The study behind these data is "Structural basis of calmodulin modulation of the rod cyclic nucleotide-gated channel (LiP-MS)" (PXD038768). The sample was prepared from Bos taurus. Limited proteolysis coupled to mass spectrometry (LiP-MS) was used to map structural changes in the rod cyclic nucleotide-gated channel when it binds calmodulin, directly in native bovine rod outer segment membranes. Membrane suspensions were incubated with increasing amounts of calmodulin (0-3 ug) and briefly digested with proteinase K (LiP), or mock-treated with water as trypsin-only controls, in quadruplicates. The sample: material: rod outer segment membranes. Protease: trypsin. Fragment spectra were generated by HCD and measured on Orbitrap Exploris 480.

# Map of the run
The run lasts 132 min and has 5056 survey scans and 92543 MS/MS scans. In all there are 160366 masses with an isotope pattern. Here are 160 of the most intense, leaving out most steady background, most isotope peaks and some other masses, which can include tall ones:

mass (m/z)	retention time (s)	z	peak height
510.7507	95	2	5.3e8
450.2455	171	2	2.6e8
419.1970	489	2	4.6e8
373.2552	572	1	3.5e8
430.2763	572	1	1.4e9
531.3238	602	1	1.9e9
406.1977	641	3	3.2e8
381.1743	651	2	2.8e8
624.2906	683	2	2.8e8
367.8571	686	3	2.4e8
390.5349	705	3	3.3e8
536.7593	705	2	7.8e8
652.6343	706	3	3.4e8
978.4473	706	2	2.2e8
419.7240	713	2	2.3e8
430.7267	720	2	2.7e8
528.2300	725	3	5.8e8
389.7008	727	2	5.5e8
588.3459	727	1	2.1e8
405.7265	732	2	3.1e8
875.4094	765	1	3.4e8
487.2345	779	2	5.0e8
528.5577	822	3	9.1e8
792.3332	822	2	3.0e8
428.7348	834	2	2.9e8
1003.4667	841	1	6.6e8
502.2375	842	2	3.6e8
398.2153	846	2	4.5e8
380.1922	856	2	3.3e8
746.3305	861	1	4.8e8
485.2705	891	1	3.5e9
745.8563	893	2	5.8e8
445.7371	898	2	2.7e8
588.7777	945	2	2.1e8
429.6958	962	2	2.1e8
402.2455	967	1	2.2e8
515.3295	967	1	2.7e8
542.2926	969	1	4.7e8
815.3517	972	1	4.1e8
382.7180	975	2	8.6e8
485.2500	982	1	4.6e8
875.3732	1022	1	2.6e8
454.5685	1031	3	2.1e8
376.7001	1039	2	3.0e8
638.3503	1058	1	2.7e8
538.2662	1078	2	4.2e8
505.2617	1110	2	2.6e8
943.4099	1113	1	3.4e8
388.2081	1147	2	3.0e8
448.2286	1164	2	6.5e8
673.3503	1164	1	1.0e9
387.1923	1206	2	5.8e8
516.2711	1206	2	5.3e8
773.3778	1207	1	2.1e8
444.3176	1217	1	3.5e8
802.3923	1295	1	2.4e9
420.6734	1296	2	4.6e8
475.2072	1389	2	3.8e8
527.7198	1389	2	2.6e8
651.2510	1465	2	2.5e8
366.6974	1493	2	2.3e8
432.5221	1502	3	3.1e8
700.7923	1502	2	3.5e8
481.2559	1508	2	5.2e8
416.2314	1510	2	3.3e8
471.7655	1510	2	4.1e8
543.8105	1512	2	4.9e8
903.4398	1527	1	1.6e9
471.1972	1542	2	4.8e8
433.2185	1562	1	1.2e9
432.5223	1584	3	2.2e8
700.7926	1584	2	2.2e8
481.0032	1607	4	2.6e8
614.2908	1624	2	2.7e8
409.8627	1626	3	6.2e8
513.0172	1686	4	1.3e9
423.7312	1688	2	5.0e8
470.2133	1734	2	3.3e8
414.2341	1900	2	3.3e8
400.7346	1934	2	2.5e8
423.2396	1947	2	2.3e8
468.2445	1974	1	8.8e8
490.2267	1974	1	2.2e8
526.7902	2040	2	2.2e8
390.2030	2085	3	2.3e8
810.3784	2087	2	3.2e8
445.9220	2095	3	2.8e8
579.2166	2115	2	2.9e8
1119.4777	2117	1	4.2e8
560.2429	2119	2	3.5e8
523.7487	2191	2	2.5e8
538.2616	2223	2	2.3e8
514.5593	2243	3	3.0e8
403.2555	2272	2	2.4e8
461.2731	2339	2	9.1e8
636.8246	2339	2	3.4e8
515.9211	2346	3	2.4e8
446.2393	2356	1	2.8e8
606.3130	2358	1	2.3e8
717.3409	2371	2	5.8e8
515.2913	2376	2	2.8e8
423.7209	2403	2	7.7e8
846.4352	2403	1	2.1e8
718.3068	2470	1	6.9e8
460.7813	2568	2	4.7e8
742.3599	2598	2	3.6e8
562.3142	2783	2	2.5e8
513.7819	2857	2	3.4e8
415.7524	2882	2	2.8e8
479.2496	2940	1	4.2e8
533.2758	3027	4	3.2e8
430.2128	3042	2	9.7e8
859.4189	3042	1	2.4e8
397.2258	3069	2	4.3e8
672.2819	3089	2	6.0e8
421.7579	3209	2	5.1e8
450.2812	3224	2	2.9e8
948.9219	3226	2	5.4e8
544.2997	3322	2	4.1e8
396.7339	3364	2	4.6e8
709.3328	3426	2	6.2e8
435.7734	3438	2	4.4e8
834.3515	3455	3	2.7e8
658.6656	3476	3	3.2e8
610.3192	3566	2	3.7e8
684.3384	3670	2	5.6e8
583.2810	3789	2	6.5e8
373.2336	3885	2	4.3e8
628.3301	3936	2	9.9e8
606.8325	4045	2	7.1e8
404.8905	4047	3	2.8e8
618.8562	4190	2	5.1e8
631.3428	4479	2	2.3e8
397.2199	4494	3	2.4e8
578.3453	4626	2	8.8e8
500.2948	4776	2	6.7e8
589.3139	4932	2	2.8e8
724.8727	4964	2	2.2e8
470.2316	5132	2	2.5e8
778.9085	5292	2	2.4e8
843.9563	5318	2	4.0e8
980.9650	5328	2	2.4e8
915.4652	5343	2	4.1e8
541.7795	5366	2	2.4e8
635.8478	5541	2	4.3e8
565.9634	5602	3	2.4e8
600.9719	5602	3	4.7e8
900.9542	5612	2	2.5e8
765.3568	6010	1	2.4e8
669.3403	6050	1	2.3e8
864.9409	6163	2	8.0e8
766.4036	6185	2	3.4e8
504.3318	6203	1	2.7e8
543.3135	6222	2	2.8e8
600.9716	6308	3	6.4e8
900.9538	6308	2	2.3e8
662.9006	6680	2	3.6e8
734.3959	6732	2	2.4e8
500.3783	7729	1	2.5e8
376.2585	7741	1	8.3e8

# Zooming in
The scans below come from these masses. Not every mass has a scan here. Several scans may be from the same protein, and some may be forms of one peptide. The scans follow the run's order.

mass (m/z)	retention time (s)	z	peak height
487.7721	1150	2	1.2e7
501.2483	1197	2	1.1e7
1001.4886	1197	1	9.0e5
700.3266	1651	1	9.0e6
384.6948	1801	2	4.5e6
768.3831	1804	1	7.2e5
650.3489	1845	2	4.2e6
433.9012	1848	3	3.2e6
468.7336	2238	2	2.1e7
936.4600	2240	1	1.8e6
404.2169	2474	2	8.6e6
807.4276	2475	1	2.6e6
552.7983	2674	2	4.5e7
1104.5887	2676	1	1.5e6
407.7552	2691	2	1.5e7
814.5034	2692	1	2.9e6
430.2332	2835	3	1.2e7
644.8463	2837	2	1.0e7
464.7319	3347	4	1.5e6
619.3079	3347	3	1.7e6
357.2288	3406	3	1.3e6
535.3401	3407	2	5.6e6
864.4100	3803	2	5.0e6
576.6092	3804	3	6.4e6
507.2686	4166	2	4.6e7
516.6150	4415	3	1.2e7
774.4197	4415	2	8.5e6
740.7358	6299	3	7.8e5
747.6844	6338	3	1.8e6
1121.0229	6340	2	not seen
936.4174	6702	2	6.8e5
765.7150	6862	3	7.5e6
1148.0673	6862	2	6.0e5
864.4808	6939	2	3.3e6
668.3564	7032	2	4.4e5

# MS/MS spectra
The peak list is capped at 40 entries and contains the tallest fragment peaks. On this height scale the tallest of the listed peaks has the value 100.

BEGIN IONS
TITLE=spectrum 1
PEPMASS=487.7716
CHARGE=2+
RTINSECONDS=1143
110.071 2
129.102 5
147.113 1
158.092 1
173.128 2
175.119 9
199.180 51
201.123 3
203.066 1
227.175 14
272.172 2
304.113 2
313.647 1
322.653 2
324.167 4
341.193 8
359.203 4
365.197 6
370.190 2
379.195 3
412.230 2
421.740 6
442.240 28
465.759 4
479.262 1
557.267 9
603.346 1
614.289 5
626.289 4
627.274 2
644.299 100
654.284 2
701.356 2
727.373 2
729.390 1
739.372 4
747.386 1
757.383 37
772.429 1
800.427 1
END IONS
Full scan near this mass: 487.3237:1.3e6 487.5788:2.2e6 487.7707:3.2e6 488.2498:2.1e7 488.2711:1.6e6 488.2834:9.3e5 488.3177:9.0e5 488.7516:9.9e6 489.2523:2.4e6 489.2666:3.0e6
Best match: TNRDTLVR
Probability correct: 65%
Fragment annotation:
ion	m/z
y1	175.119
b6	701.356
y5	603.346
precursor-NH3²⁺	479.262
b7	800.427
y1-NH3	158.092
a7	772.429

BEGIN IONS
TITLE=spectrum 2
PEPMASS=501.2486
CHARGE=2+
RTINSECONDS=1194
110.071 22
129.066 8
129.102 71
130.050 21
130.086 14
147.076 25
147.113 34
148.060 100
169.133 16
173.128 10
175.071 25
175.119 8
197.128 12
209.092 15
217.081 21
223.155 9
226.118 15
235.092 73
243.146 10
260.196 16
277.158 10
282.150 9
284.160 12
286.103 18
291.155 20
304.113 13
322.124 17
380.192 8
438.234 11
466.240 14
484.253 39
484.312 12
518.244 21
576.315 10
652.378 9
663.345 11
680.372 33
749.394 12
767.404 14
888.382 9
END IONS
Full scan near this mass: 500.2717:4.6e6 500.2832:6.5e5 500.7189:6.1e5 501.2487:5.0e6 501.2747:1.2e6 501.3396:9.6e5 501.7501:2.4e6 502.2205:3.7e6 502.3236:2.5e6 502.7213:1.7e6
Best match: NKGPSPVSSE
Probability correct: 99%
Fragment annotation:
ion	m/z
y1	148.060
y2	235.092
b5	484.253
b7	680.372
int. SS-CO	147.076
int. SS	175.071
y2-H2O	217.081
y1-H2O	130.050
y5	518.244
b6²⁺	291.155
y3	322.124
int. PV-CO	169.133
b2-NH3	226.118
b5-H2O	466.240
b8	767.404
y3-H2O	304.113
int. SPV	284.160
int. PV	197.128
b8-H2O	749.394
b7-NH3	663.345
b2	243.146
a7	652.378
b6-H2O²⁺	282.150
b4-NH3	380.192

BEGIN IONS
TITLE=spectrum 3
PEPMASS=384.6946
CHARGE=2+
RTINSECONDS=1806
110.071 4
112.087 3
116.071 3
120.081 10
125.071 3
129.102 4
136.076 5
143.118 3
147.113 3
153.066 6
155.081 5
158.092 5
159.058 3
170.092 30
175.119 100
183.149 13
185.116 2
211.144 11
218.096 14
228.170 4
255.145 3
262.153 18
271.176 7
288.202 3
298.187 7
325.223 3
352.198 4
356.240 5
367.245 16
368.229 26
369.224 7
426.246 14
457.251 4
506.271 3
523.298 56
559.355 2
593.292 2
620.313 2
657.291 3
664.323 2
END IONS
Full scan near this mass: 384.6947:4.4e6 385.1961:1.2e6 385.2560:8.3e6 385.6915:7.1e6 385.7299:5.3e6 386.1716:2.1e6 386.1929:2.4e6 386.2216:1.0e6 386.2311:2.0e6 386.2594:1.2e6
Best match: NMPGPPR
Probability correct: 95%
Fragment annotation:
ion	m/z
y1	175.119
y5	523.298
y5²⁺	262.153
a2	218.096
y4	426.246
y3	369.224
int. PG	155.081
y1-NH3	158.092
y3-NH3	352.198
y5-NH3	506.271
imm(R-NH3)	112.087
y2-NH3	255.145

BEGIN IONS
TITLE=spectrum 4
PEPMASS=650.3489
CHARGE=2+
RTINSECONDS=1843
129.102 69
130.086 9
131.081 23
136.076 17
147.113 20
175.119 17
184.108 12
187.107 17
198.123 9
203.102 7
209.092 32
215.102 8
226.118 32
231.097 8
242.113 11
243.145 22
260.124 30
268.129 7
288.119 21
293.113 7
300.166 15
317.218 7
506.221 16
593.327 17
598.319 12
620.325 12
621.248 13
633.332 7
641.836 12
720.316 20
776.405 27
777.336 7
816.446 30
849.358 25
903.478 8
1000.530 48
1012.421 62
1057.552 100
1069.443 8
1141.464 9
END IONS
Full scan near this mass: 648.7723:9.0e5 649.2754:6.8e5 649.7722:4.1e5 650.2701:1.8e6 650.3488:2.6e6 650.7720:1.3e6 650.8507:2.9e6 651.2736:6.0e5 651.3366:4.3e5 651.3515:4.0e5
Relative to scan 2, the neutral mass is about 298.20 Da heavier. Recurring here: scan 2's b2. Shifted by that mass: that scan's y3 to 620.325 (y6 here), y5 to 816.446 (y8 here).
Best match: NKGPSPVSSEGIK
Probability correct: 99%
Fragment annotation:
ion	m/z
y11	1057.552
y1-H2O	129.102
y10	1000.530
b2-NH3	226.118
y8	816.446
b2	243.145
y1	147.113
int. VS	187.107
y12²⁺	593.327
b3	300.166
y6	620.325
precursor-NH3²⁺	641.836
int. GPS	242.113
y1-NH3	130.086
y9	903.478
y3	317.218

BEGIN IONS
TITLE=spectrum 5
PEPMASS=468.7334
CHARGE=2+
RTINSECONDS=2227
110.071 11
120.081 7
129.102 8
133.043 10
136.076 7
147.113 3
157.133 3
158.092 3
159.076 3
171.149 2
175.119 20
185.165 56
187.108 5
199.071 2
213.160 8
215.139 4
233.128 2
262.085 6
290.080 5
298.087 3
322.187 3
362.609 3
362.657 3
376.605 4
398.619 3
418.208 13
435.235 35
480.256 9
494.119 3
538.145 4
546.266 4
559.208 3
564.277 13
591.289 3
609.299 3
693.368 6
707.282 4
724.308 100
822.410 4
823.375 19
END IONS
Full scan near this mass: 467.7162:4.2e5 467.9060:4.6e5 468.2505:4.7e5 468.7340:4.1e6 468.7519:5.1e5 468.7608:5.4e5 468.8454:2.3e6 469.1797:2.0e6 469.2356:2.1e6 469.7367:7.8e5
Best match: LVC(+57.02)EPYR
Probability correct: 99%
Fragment annotation:
ion	m/z
y5	724.308
a2	185.165
y3	435.235
y1	175.119
y6	823.375
y3-NH3	418.208
y4	564.277
imm(C(cam))	133.043
b2	213.160
imm(Y)	136.076
int. C(+57.02)E-CO	262.085
int. C(+57.02)E	290.080
y5-NH3	707.282
y4-H2O	546.266
y1-NH3	158.092
y5²⁺	362.657

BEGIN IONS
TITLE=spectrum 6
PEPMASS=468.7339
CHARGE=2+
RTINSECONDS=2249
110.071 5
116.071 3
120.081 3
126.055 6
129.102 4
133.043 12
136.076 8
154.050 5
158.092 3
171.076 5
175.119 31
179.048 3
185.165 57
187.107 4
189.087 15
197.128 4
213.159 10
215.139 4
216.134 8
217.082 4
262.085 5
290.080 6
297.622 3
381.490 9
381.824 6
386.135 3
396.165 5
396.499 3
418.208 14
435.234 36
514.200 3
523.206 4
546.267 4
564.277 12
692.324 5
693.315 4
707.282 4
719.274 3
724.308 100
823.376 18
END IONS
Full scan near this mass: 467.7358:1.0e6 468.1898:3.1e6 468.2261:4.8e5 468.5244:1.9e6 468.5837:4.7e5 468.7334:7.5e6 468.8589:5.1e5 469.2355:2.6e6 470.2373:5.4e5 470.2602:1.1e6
The same precursor as scan 5 and at about the same time. Recurring here: that scan's b2, y1, y3, y4, y5 and y6.
Best match: LVC(+57.02)EPYR
Probability correct: 99%
Fragment annotation:
ion	m/z
y5	724.308
a2	185.165
y3	435.234
y1	175.119
y6	823.376
y3-NH3	418.208
y4	564.277
imm(C(cam))	133.043
b2	213.159
imm(Y)	136.076
int. C(+57.02)E	290.080
int. C(+57.02)E-CO	262.085
y5-NH3	707.282
y4-H2O	546.267
y1-NH3	158.092

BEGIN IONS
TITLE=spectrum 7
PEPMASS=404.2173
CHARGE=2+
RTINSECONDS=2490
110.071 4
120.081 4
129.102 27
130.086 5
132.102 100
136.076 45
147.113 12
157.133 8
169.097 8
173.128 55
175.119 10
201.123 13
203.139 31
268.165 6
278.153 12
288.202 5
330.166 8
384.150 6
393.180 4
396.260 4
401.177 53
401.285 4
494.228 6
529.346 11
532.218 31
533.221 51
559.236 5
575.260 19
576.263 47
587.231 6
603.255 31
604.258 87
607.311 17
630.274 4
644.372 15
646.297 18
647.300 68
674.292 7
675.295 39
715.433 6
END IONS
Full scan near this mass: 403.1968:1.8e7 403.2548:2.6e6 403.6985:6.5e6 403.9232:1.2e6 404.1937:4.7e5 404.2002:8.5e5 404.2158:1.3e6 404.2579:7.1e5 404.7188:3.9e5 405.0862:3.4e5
Best match: TVLTDMK
Probability correct: 90%
Fragment annotation:
ion	m/z
a2	173.128
y1-H2O	129.102
y5	607.311
b2	201.123
y2	278.153
y1	147.113
y4	494.228
y1-NH3	130.086
y3	393.180

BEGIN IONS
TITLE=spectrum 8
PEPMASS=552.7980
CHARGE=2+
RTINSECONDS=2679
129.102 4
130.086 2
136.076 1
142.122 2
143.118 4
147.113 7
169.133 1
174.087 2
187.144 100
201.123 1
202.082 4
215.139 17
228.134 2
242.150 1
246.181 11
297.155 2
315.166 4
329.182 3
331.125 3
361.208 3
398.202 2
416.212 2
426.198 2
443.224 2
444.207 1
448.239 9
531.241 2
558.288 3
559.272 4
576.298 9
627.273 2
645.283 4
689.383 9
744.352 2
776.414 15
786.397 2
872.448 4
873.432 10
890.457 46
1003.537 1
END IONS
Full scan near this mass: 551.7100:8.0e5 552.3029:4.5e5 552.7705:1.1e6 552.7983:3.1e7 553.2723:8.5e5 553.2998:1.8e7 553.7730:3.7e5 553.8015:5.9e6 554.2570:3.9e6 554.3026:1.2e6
Best match: TLNSLQSDVK
Probability correct: 99%
Fragment annotation:
ion	m/z
a2	187.144
y8	890.457
b2	215.139
y7	776.414
y2	246.181
y8-NH3	873.432
y6	689.383
y5	576.298
y4	448.239
y1	147.113
int. NS	202.082
y1-H2O	129.102
y5-NH3	559.272
int. LNS	315.166
y8-H2O	872.448
int. QSD	331.125
y5-H2O	558.288
y3	361.208
b3	329.182
int. LNS-H2O	297.155
int. NS-CO	174.087
int. LN	228.134
y1-NH3	130.086
int. NSLQ	443.224
b4-H2O	398.202
b4	416.212
int. SL	201.123
int. LQSD	444.207
int. LQ	242.150
y9	1003.537

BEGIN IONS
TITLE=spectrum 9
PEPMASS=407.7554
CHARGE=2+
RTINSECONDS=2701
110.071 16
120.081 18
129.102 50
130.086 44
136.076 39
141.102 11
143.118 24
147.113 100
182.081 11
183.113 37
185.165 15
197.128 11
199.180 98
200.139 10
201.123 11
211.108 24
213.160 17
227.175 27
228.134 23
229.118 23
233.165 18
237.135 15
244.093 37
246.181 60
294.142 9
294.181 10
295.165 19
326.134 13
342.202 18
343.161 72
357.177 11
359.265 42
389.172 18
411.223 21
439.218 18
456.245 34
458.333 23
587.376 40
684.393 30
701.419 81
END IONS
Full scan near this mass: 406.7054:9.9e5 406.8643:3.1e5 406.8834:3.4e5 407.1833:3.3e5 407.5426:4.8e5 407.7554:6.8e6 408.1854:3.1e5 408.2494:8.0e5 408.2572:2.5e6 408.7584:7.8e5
Best match: LNEVIVK
Probability correct: 85%
Not ruled out: LNEVLVK [15%]
The I/L forms fit the peaks equally well.
Fragment annotation (first sequence):
ion	m/z
y1	147.113
y6	701.419
int. NEV	343.161
y2	246.181
y1-H2O	129.102
y1-NH3	130.086
y3	359.265
y5	587.376
int. NE	244.093
b4	456.245
y6-NH3	684.393
b2-NH3	211.108
b2	228.134
y4	458.333
int. EV	229.118
int. EVI	342.202
b4-NH3	439.218
int. VI	213.160
int. VI-CO	185.165
b3	357.177
int. EV-CO	201.123
a2	200.139

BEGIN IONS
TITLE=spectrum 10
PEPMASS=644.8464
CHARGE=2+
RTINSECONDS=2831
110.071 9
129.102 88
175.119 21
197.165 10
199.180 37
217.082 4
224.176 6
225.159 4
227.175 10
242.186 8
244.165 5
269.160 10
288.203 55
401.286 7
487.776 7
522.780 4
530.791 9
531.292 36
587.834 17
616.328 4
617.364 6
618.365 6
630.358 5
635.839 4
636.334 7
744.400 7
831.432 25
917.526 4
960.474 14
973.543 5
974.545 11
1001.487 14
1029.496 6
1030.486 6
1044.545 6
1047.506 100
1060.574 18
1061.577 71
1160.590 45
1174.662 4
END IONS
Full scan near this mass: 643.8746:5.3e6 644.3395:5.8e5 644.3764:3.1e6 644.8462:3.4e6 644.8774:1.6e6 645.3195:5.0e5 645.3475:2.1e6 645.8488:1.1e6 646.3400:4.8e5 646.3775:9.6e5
Best match: KLSESNLNDLR
Probability correct: 99%
Fragment annotation:
ion	m/z
y9	1047.506
y2	288.203
y10	1160.590
y7	831.432
y1	175.119
b9	1001.487
y8	960.474
b2	242.186
y6	744.400
precursor-NH3²⁺	636.334
y9-H2O	1029.496
b2-H2O	224.176
y9-NH3	1030.486
y5	630.358
precursor-H2O²⁺	635.839
b2-NH3	225.159
int. SE	217.082
Further peaks fit a co-eluting peptide: IISGGNKTDILR [z=2] - b2 227.175, y3 401.286, y5 617.364, y9 973.543, y10 1060.574

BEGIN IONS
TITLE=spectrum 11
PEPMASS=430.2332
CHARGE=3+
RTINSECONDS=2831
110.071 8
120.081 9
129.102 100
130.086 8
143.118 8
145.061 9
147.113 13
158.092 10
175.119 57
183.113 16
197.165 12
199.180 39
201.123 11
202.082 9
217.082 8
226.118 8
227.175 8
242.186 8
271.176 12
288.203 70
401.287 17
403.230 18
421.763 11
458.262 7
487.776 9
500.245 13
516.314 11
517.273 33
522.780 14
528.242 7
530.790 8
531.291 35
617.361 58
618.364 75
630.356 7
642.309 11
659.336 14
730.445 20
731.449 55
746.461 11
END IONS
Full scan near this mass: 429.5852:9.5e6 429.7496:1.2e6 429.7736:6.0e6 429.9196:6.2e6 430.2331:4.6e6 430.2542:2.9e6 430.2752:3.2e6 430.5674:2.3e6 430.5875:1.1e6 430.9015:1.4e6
Same neutral mass as scan 10, at another charge and at about the same time. The peaks in common include that scan's b2, y1, y2 and y5.
Best match: KLSESNLNDLR
Probability correct: 99%
Fragment annotation:
ion	m/z
y2	288.203
y1	175.119
y4	517.273
y3	403.230
b6	659.336
y4-NH3	500.245
y2-NH3	271.176
b6-NH3	642.309
y1-NH3	158.092
b2	242.186
b4	458.262
y5	630.356

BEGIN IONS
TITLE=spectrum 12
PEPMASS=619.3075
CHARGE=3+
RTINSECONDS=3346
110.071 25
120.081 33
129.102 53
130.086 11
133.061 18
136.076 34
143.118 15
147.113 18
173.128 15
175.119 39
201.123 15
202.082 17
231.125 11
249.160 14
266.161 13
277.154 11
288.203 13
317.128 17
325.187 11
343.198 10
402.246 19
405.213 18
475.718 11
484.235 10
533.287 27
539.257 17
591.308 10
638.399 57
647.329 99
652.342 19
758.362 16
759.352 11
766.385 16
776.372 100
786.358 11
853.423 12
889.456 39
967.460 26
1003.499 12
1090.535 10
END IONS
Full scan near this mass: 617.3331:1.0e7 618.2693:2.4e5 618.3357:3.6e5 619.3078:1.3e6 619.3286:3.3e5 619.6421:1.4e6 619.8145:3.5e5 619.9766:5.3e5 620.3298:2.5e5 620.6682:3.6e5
Best match: KHTGDINSNLENMNIR
Probability correct: 99%
Fragment annotation:
ion	m/z
y6	776.372
y5	647.329
y7	889.456
y1	175.119
y4	533.287
b9	967.460
imm(H)	110.071
b6	652.342
y3	402.246
int. NS	202.082
b5	539.257
y6-H2O	758.362
b7	766.385
b2	266.161
y2	288.203
b8	853.423
y8	1003.499
y6-NH3	759.352
b9-NH3²⁺	475.718
b9²⁺	484.235
y9	1090.535

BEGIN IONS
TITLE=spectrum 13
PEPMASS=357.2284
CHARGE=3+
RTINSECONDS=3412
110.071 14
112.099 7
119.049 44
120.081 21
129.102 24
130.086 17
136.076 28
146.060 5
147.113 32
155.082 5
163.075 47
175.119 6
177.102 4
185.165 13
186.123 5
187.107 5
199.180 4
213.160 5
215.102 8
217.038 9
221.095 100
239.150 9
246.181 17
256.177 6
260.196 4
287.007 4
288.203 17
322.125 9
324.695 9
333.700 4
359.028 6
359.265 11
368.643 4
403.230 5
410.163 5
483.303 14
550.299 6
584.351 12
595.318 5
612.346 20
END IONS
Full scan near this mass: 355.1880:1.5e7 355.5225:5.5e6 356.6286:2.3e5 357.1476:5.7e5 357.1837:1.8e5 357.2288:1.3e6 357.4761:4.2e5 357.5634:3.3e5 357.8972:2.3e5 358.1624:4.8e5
Against scan 9, this peptide measures about 255.17 Da heavier. Shared peaks include scan 9's y1, y2 and y3. Moved by the same mass: that scan's b2 to 483.303 (b4 here), b3 to 612.346 (b5 here).
Best match: VRLNEVIVK
Probability correct: 99%
Fragment annotation:
ion	m/z
y1	147.113
y1-H2O	129.102
b2-NH3²⁺	120.081
b5	612.346
y2	246.181
y1-NH3	130.086
b4	483.303
a5	584.351
y3	359.265
b2-NH3	239.150
b2	256.177
b5-NH3	595.318

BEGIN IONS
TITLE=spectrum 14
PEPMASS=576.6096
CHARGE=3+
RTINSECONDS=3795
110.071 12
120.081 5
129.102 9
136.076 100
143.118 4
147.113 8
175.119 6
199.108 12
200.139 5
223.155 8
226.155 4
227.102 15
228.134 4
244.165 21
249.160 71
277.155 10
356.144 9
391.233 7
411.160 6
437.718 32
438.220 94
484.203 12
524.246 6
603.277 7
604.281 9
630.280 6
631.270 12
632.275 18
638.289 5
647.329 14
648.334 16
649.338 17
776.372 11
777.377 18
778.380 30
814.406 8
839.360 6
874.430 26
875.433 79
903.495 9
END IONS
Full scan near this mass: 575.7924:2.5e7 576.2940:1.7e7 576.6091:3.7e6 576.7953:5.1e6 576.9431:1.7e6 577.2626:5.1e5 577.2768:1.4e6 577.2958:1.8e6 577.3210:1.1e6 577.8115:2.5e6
Compared with scan 12, this peptide measures about 128.09 Da lighter. Recurring here: scan 12's y1, y5 and y6. Moved by the same mass: that scan's b5 to 411.160 (b4 here), b6 to 524.246 (b5 here), b7 to 638.289 (b6 here), b9 to 839.360 (b8 here).
Best match: HTGDINSNLENMNIR
Probability correct: 90%
Fragment annotation:
ion	m/z
y5	647.329
imm(H)	110.071
y6	776.372
b5	524.246
b4	411.160
y1	175.119
b8	839.360
b6	638.289

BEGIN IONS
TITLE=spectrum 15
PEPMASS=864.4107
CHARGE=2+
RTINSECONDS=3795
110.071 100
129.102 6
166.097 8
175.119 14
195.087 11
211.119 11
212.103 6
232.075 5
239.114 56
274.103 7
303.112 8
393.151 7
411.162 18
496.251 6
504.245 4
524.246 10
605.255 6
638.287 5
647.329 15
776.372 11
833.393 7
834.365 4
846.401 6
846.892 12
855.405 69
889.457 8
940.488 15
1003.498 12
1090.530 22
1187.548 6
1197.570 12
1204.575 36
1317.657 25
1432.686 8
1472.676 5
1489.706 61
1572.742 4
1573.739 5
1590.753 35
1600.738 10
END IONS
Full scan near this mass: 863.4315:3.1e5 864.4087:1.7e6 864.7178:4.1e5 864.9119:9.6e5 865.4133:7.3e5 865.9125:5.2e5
Same neutral mass as scan 14, at another charge and at about the same time. Recurring here: that scan's b4, b5, b6, y1, y5 and y6.
Best match: HTGDINSNLENMNIR
Probability correct: 99%
Fragment annotation:
ion	m/z
imm(H)	110.071
precursor-H2O²⁺	855.405
y13	1489.706
b2	239.114
y10	1204.575
y14	1590.753
y11	1317.657
y9	1090.530
b4	411.162
y5	647.329
y1	175.119
y8	1003.498
y6	776.372
a2	211.119
b5	524.246
y12	1432.686
y7	889.457
int. TGD	274.103
b4-H2O	393.151
a5	496.251
y10-NH3	1187.548
y13-NH3	1472.676
y14-NH3	1573.739
b6	638.287
y14-H2O	1572.742

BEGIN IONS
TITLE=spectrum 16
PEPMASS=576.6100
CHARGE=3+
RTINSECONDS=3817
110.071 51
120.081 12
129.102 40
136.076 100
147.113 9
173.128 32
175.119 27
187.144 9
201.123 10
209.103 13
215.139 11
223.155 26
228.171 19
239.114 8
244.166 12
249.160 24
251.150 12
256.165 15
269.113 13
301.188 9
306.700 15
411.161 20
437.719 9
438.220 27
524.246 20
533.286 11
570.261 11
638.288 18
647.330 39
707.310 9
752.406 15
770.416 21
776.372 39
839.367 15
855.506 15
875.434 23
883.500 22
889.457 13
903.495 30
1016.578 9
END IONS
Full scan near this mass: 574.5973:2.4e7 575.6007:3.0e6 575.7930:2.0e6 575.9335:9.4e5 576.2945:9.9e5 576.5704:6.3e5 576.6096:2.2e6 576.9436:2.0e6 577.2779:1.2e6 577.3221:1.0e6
Same precursor as scan 14 and at about the same time. Recurring here: scan 14's b4, b5, b6, b8, y1, y5 and y6.
Best match: HTGDINSNLENMNIR
Probability correct: 99%
Fragment annotation:
ion	m/z
imm(H)	110.071
y5	647.330
y6	776.372
y1	175.119
b5	524.246
b4	411.161
b6	638.288
b8	839.367
y7	889.457
y4	533.286
b7-H2O	707.310
b2	239.114

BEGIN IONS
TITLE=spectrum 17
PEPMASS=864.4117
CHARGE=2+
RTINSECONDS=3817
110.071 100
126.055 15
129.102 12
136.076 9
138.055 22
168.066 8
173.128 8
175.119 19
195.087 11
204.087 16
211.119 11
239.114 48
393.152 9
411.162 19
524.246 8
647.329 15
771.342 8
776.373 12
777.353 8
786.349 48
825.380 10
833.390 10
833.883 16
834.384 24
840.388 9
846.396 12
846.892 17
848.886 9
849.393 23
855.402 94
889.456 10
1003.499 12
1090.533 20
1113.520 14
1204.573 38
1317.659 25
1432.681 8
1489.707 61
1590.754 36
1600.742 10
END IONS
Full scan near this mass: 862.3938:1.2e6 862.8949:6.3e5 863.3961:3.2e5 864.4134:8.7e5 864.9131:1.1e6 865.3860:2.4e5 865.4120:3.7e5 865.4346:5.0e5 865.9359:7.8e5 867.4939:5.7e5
The same neutral mass as scan 16, at another charge and at about the same time. Recurring here: scan 16's b2, b4, b5, y1, y5, y6 and y7.
Best match: HTGDINSNLENMNIR
Probability correct: 99%
Fragment annotation:
ion	m/z
imm(H)	110.071
precursor-H2O²⁺	855.402
y13	1489.707
b2	239.114
y10	1204.573
y14	1590.754
y11	1317.659
y9	1090.533
y1	175.119
b4	411.162
y5	647.329
y6	776.373
y8	1003.499
a2	211.119
y7	889.456
b4-H2O	393.152
b5	524.246
y12	1432.681
b14²⁺	777.353

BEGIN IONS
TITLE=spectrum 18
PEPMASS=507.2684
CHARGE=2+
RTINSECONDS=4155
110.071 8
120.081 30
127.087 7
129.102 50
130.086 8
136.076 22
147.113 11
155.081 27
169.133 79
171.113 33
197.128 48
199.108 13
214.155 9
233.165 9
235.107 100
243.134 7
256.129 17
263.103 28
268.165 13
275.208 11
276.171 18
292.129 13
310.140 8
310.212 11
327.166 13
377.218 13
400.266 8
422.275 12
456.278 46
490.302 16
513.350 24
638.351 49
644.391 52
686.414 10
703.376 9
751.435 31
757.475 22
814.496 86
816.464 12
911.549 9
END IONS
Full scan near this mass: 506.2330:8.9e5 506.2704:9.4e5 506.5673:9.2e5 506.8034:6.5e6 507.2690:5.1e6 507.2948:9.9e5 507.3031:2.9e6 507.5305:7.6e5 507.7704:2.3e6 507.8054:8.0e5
Best match: DFISEFKK
Probability correct: 99%
Fragment annotation:
ion	m/z
a2	235.107
y1-H2O	129.102
y5	638.351
y6	751.435
imm(F)	120.081
b2	263.103
y3	422.275
y2	275.208
y1	147.113
y1-NH3	130.086

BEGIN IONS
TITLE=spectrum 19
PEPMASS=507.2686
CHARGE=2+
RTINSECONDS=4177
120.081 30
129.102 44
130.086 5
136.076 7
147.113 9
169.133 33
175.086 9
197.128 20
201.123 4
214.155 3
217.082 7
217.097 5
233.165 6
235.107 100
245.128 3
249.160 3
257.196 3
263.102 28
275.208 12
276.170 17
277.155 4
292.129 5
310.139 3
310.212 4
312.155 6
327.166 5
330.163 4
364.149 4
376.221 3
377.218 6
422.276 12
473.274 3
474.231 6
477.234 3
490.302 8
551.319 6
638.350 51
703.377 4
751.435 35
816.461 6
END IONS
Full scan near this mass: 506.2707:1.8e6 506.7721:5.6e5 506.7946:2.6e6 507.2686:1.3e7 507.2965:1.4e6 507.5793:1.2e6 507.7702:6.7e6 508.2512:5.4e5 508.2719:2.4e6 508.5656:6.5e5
The same precursor as scan 18 and at about the same time. The peaks in common include scan 18's b2, y1, y2, y3, y5 and y6.
Best match: DFISEFKK
Probability correct: 99%
Fragment annotation:
ion	m/z
a2	235.107
y5	638.350
y1-H2O	129.102
y6	751.435
imm(F)	120.081
b2	263.102
int. FK	276.170
y2	275.208
y3	422.276
y1	147.113
int. SE	217.082
int. ISE-H2O	312.155
y4	551.319
y1-NH3	130.086
int. SEF	364.149
int. ISE	330.163
int. IS	201.123
y6²⁺	376.221
int. FISE	477.234
y2-H2O	257.196

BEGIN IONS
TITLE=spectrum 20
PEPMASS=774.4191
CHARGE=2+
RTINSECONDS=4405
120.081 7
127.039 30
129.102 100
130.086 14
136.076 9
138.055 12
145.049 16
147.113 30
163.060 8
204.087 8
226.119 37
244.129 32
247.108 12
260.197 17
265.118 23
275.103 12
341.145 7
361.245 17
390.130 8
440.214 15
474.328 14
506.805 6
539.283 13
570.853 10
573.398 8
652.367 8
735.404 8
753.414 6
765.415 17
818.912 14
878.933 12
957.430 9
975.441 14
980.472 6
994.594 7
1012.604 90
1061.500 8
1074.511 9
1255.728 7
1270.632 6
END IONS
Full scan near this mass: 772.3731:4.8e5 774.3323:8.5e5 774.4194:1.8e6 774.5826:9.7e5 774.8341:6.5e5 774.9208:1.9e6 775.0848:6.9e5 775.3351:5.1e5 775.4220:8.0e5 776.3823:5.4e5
Best match: EYDKPENVVLTLK
Probability correct: 99%
Fragment annotation:
ion	m/z
y1-H2O	129.102
y9	1012.604
int. DK	244.129
y1	147.113
a2	265.118
precursor-H2O²⁺	765.415
y3	361.245
y2	260.197
int. PENV	440.214
b8	975.441
y1-NH3	130.086
y4	474.328
int. PENVV	539.283
b2-H2O	275.103
y10²⁺	570.853
imm(Y)	136.076
b9	1074.511
b8-H2O	957.430
y5	573.398
b3-H2O	390.130
int. PENVVL	652.367
y9-H2O	994.594
int. PEN	341.145
y11	1255.728
y9²⁺	506.805
b11-H2O	1270.632

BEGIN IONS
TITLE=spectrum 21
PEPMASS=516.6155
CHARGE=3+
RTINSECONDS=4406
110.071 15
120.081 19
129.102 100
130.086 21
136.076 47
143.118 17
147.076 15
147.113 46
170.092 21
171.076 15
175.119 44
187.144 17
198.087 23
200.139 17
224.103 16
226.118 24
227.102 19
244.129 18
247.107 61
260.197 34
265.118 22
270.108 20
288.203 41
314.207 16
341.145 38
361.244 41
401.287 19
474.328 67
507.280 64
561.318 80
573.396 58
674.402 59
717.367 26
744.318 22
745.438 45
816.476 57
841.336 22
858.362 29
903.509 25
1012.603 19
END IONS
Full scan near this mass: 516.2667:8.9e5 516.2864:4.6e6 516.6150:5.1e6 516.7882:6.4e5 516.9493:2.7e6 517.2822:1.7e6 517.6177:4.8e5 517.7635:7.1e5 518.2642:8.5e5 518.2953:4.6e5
Same neutral mass as scan 20, in a different charge state and at about the same time. Shared peaks include that scan's y1, y2, y3, y4, y5 and y9.
Best match: EYDKPENVVLTLK
Probability correct: 99%
Fragment annotation:
ion	m/z
y1-H2O	129.102
y4	474.328
y5	573.396
imm(Y)	136.076
y1	147.113
y3	361.244
int. PEN	341.145
y2	260.197
b7-H2O	858.362
b6-H2O	744.318
a2	265.118
y1-NH3	130.086
y9	1012.603
int. VLT	314.207
Further peaks fit a co-eluting peptide: QSAALC(+57.02)LLR [z=2] - y1 175.119, y2 288.203, y3 401.287, y4 561.318, y5 674.402, y6 745.438, y7 816.476, y8 903.509

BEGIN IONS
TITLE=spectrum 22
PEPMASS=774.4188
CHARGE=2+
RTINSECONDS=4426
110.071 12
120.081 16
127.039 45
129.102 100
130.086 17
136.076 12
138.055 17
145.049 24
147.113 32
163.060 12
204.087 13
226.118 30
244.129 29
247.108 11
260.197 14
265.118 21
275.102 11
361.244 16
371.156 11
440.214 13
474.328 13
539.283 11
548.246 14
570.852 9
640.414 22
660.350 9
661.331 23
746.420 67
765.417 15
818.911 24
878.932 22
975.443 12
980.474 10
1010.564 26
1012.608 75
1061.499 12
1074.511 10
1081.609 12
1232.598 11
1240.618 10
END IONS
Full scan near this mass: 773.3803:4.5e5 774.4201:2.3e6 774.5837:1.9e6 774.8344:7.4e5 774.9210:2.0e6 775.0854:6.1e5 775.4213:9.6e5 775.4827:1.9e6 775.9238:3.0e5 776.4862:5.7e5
Same precursor as scan 20 and at about the same time. Recurring here: that scan's b8, b9, y1, y2, y3, y4, y9 and y10²⁺.
Best match: EYDKPENVVLTLK
Probability correct: 99%
Fragment annotation:
ion	m/z
y1-H2O	129.102
y9	1012.608
y1	147.113
a2	265.118
y1-NH3	130.086
y3	361.244
precursor-H2O²⁺	765.417
y2	260.197
y4	474.328
int. PENV	440.214
imm(Y)	136.076
b8	975.443
int. PENVV	539.283
b2-H2O	275.102
b9	1074.511
y10²⁺	570.852

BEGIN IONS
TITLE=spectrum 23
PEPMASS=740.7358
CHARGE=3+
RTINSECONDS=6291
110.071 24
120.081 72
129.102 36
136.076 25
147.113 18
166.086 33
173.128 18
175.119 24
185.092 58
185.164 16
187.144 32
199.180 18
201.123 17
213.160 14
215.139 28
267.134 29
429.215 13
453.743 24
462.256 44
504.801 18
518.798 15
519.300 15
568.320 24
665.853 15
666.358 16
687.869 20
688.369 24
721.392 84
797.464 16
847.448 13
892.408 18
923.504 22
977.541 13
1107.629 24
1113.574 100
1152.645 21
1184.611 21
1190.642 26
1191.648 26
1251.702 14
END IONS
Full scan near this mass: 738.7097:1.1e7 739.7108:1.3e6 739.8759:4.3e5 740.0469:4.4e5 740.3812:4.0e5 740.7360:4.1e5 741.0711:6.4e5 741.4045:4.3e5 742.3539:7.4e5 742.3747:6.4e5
Best match: RKPADLQNLAPGTHPPFITF
Probability correct: 90%
Fragment annotation:
ion	m/z
y10	1113.574
y6	721.392
imm(F)	120.081
b8²⁺	462.256
y1	166.086
int. IT-CO	187.144
y2	267.134
int. IT	215.139
b8-NH3²⁺	453.743
imm(H)	110.071
b5	568.320
b10	1107.629
b8	923.504
y11	1184.611
b9²⁺ isotope	519.300
b9²⁺	518.798
b18²⁺	977.541

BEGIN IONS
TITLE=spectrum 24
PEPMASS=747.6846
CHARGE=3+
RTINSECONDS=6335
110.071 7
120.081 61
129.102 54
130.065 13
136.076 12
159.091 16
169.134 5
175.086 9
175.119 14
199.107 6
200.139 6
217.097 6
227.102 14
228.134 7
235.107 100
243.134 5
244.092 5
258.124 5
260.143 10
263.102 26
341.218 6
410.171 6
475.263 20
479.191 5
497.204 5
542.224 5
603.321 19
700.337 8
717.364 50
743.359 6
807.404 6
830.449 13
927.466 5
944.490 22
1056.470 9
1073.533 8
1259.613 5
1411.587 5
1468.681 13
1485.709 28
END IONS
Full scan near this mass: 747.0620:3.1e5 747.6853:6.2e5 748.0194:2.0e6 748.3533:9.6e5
Best match: DFFSMKPEWENLNQSNVR
Probability correct: 99%
Fragment annotation:
ion	m/z
a2	235.107
imm(F)	120.081
y6	717.364
y12	1485.709
b2	263.102
y8	944.490
y4	475.263
y5	603.321
imm(W)	159.091
int. PE	227.102
y1	175.119
y7	830.449
y12-NH3	1468.681
int. MK	260.143
y6-NH3	700.337
y9	1073.533
int. NL	228.134
int. NL-CO	200.139
int. PE-CO	199.107
b3	410.171
y13²⁺	807.404
y12²⁺	743.359
b4-H2O	479.191
int. PEWE	542.224
y10	1259.613
y8-NH3	927.466
b4	497.204
b11	1411.587
int. EN	244.092

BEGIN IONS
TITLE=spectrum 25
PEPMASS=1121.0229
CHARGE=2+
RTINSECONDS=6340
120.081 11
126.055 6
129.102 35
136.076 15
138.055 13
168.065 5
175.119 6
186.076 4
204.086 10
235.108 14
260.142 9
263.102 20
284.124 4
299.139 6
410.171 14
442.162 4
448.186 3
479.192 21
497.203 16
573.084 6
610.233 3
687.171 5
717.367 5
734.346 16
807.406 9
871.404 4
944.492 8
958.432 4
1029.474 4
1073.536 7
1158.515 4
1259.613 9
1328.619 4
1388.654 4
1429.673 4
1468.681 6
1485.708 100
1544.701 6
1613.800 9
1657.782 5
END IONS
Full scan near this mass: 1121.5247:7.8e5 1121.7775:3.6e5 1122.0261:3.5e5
Same neutral mass as scan 24, in a different charge state and at about the same time. Recurring here: scan 24's b4, y1, y6, y8, y9, y10, y12 and y13²⁺.
Best match: DFFSMKPEWENLNQSNVR
Probability correct: 99%
Fragment annotation:
ion	m/z
y12	1485.708
b4-H2O	479.192
b2	263.102
y12-H2O²⁺	734.346
b4	497.203
a2	235.108
b3	410.171
imm(F)	120.081
y10	1259.613
y13	1613.800
int. MK	260.142
y13²⁺	807.406
y8	944.492
y9	1073.536
y12-NH3	1468.681
y1	175.119
y6	717.367
y11	1388.654
b5-H2O	610.233

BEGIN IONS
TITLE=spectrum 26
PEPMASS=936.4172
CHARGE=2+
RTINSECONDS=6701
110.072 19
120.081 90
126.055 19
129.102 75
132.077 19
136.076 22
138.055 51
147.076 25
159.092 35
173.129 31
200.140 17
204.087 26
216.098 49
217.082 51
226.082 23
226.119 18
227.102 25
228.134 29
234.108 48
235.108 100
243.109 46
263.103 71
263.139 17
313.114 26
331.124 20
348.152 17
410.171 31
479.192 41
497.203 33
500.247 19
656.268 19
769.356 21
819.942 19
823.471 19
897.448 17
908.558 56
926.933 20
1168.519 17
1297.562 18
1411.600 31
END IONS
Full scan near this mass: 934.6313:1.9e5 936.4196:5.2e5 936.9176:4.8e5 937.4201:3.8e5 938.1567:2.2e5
Relative to scan 25, this peptide measures about 369.21 Da lighter. Recurring here: scan 25's b2, b3 and b4. Shifted by that mass: scan 25's y6 to 348.152 (y3 here).
Best match: DFFSMKPEWENLNQS
Probability correct: 99%
Fragment annotation:
ion	m/z
a2	235.108
imm(F)	120.081
b2	263.103
y2-NH3	217.082
y2-H2O	216.098
y2	234.108
int. NQ	243.109
b4-H2O	479.192
imm(W)	159.092
b4	497.203
b11	1411.600
b3	410.171
int. NL	228.134
int. PE	227.102
int. PEWENL	769.356
y3-NH3	331.124
int. PEWEN	656.268
b10	1297.562
y3	348.152
int. NL-CO	200.140
b9	1168.519

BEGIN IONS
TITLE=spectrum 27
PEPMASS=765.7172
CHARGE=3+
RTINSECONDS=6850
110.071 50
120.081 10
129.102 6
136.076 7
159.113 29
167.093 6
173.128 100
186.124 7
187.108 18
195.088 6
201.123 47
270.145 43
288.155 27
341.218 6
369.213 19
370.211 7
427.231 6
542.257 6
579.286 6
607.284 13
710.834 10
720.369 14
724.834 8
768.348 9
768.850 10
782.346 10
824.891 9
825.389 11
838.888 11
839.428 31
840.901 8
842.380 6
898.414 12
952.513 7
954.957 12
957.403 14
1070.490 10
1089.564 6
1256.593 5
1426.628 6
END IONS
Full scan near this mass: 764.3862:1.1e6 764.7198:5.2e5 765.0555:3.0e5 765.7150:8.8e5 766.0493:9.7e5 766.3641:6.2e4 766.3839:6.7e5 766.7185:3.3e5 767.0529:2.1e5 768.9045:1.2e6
Best match: SLSVLDGSANFDHLPSLDGHIT
Probability correct: 90%
Fragment annotation:
ion	m/z
a2	173.128
imm(H)	110.071
b2	201.123
b3-H2O	270.145
y8	839.428
int. SV-CO	159.113
b3	288.155
b4-H2O	369.213
int. SV	187.108
int. PSLDGH	607.284
y17²⁺	898.414
y18²⁺	954.957
imm(F)	120.081
y16²⁺	840.901
y3	370.211
y9	952.513
int. GH	195.088
int. GH-CO	167.093
y10	1089.564
y4	427.231
y5	542.257

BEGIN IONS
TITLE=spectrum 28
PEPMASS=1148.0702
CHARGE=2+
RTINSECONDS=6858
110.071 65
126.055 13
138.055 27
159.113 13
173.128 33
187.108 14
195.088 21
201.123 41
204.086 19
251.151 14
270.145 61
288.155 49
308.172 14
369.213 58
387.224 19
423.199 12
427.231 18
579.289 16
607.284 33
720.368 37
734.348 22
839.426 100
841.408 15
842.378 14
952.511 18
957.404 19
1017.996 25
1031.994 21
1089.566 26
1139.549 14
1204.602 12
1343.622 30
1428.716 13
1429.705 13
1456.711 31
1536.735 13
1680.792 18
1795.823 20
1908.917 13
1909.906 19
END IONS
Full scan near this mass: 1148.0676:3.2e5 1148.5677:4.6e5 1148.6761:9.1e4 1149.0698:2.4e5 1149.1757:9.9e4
The same neutral mass as scan 27, in a different charge state and at about the same time. Shared peaks include that scan's b2, b3, y4, y8, y9 and y10.
Best match: SLSVLDGSANFDHLPSLDGHIT
Probability correct: 99%
Fragment annotation:
ion	m/z
y8	839.426
imm(H)	110.071
b3-H2O	270.145
b4-H2O	369.213
b3	288.155
b2	201.123
int. PSLDGH	607.284
a2	173.128
b14	1456.711
b13	1343.622
y10	1089.566
b20²⁺	1031.994
int. GH	195.088
y17	1795.823
b4	387.224
y18 isotope	1909.906
y9	952.511
y4	427.231
y16	1680.792
int. GHI	308.172
precursor-NH3²⁺	1139.549
int. SV	187.108
int. HL	251.151
y18	1908.917
y14	1536.735
int. SV-CO	159.113
a14	1428.716
int. LDGH	423.199
y11	1204.602

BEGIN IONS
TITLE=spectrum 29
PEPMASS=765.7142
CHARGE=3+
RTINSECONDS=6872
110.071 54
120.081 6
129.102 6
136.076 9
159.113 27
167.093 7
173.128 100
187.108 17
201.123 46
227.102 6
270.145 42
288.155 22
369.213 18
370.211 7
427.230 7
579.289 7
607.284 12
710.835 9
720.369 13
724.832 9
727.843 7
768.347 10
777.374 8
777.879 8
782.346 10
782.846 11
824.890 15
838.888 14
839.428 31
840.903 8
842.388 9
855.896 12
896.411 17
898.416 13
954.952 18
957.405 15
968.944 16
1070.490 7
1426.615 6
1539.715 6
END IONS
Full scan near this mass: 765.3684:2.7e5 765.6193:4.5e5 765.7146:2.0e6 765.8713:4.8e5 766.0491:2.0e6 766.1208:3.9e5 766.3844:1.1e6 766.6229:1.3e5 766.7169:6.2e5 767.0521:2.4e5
The same neutral mass as scan 28, in a different charge state and at about the same time. The peaks in common include that scan's b2, b3, y4 and y8.
Best match: SLSVLDGSANFDHLPSLDGHIT
Probability correct: 90%
Fragment annotation:
ion	m/z
a2	173.128
imm(H)	110.071
b2	201.123
b3-H2O	270.145
y8	839.428
int. SV-CO	159.113
b3	288.155
y18²⁺	954.952
b4-H2O	369.213
int. SV	187.108
y17²⁺	898.416
int. PSLDGH	607.284
y16²⁺	840.903
y3	370.211
y4	427.230
imm(F)	120.081

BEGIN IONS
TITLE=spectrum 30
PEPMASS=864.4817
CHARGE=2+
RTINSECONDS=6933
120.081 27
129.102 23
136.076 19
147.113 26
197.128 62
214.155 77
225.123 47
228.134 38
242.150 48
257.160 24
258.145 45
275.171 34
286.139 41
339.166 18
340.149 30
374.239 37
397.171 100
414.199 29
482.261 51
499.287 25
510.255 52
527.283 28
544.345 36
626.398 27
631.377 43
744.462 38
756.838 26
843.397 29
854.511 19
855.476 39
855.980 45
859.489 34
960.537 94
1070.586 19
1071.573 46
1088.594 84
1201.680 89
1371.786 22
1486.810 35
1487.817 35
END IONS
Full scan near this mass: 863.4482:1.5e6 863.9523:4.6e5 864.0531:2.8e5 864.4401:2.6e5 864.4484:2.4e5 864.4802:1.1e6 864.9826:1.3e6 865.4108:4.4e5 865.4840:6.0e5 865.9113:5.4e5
Best match: QLDGLLQTDLSGLVQK
Probability correct: 99%
Fragment annotation:
ion	m/z
b4-NH3	397.171
y9	960.537
y11	1201.680
y10	1088.594
a2	214.155
b5-NH3	510.255
b2	242.150
b2-NH3	225.123
y10-NH3	1071.573
y2-NH3	258.145
precursor-H2O²⁺ isotope	855.980
y6	631.377
int. LDG	286.139
precursor-H2O²⁺	855.476
int. VQ	228.134
y7	744.462
y3	374.239
y5	544.345
y14 isotope	1487.817
y14	1486.810
y8	859.489
y2	275.171
b3-NH3	340.149
b4	414.199
b5	527.283
y1	147.113
a5	499.287
y2-H2O	257.160
y1-H2O	129.102
y13	1371.786
y10-H2O	1070.586
b3-H2O	339.166

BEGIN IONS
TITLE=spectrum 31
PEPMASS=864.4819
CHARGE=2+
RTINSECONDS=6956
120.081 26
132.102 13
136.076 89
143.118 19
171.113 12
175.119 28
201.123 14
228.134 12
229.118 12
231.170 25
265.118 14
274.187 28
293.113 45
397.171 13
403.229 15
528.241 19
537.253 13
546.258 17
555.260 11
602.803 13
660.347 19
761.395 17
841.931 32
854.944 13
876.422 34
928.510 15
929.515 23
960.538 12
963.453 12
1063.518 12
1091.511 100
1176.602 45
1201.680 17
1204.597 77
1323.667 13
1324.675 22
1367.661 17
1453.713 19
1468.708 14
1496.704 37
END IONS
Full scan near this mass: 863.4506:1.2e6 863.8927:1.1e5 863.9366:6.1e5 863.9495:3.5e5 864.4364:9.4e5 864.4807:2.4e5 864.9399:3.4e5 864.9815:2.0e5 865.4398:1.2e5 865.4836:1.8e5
Best match: QLDGLLQTDLSGLVQK
Probability correct: 60%
Not ruled out: IGKTRNSSQAPLSNVR [10%]
The evidence is split between these peptides.
Fragment annotation (first sequence):
ion	m/z
y11	1201.680
b4-NH3	397.171
y9	960.538

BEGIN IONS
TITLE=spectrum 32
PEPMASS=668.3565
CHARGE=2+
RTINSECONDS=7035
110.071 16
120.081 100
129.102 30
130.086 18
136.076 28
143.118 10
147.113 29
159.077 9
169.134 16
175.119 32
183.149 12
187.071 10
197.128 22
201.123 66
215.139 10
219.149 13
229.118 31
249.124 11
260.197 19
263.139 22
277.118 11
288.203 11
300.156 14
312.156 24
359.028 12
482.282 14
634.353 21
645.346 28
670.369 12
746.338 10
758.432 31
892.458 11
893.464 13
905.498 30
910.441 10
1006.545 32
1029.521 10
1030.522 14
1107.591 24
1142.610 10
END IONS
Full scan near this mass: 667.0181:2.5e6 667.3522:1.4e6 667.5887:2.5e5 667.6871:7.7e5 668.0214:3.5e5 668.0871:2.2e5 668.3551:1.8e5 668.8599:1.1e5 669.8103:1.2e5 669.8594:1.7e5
Best match: DLTTFLYH(+57.02)LR
Probability correct: 90%
Fragment annotation:
ion	m/z
imm(F)	120.081
a2	201.123
y1	175.119
y7	1006.545
b2	229.118
y5	758.432
y6	905.498
imm(Y)	136.076
y4	645.346
b3-H2O	312.156
y8	1107.591
int. LT-H2O	197.128
imm(H)	110.071
y3	482.282
int. TF	249.124
y2	288.203
int. LT	215.139

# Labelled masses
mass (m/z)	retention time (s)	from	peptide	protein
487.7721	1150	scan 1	TNRDTLVR (uncertain)	Prominin-1 (E9LZ03), if the peptide is right
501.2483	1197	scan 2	NKGPSPVSSE	SLC12A5
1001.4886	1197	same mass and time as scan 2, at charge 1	NKGPSPVSSE	SLC12A5
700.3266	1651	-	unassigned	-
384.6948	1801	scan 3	NMPGPPR	SLC12A5
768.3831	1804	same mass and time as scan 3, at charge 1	NMPGPPR	SLC12A5
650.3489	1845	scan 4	NKGPSPVSSEGIK	SLC12A5
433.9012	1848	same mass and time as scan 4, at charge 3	NKGPSPVSSEGIK	SLC12A5
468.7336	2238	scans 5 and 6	LVC(+57.02)EPYR	Prominin-1 (E9LZ03)
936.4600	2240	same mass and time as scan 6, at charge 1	LVC(+57.02)EPYR	Prominin-1 (E9LZ03)
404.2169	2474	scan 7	TVLTDMK	Prominin-1 (E9LZ03)
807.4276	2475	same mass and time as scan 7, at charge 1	TVLTDMK	Prominin-1 (E9LZ03)
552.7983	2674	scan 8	TLNSLQSDVK	Prominin-1 (E9LZ03)
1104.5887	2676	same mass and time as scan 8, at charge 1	TLNSLQSDVK	Prominin-1 (E9LZ03)
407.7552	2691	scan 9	LNEVIVK	SLC12A5
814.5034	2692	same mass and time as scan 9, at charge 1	LNEVIVK	SLC12A5
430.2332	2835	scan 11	KLSESNLNDLR	Prominin-1 (E9LZ03)
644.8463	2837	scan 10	KLSESNLNDLR	Prominin-1 (E9LZ03)
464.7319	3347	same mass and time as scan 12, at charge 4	KHTGDINSNLENMNIR	Prominin-1 (E9LZ03)
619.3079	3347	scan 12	KHTGDINSNLENMNIR	Prominin-1 (E9LZ03)
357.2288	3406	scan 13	VRLNEVIVK	SLC12A5
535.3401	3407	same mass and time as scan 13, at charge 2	VRLNEVIVK	SLC12A5
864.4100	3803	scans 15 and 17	HTGDINSNLENMNIR	Prominin-1 (E9LZ03)
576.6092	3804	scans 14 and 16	HTGDINSNLENMNIR	Prominin-1 (E9LZ03)
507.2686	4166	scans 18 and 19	DFISEFKK	Prominin-1 (E9LZ03)
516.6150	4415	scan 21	EYDKPENVVLTLK	Prominin-1 (E9LZ03)
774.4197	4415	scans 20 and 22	EYDKPENVVLTLK	Prominin-1 (E9LZ03)
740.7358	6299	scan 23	RKPADLQNLAPGTHPPFITF	CLIC4
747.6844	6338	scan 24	DFFSMKPEWENLNQSNVR	SLC12A5
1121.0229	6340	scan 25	DFFSMKPEWENLNQSNVR	SLC12A5
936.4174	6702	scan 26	DFFSMKPEWENLNQS	SLC12A5
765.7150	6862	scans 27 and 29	SLSVLDGSANFDHLPSLDGHIT	Prominin-1 (E9LZ03)
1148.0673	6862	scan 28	SLSVLDGSANFDHLPSLDGHIT	Prominin-1 (E9LZ03)
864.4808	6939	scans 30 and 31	QLDGLLQTDLSGLVQK	Prominin-1 (E9LZ03)
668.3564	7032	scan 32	DLTTFLYH(+57.02)LR	SLC12A5

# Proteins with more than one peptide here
- Scans 2, 3, 4, 9, 13, 24, 25, 26 and 32: 8 peptides of Solute carrier family 12 member 5 (SLC12A5, A8KC65). These scans cover residues 927-936, 1071-1101, 1107-1115 and 1126-1132 of its 1169 residues.
- Scans 5, 6, 7, 8, 10, 11, 12, 14, 15, 16, 17, 18, 19, 20, 21, 22, 27, 28, 29 and 30: 10 peptides of Prominin-1 (E9LZ03). These scans cover residues 89-101, 192-202, 275-281, 322-359, 377-394, 514-520 and 589-604 of its 879 residues. Scans 1 and 31 may belong here too.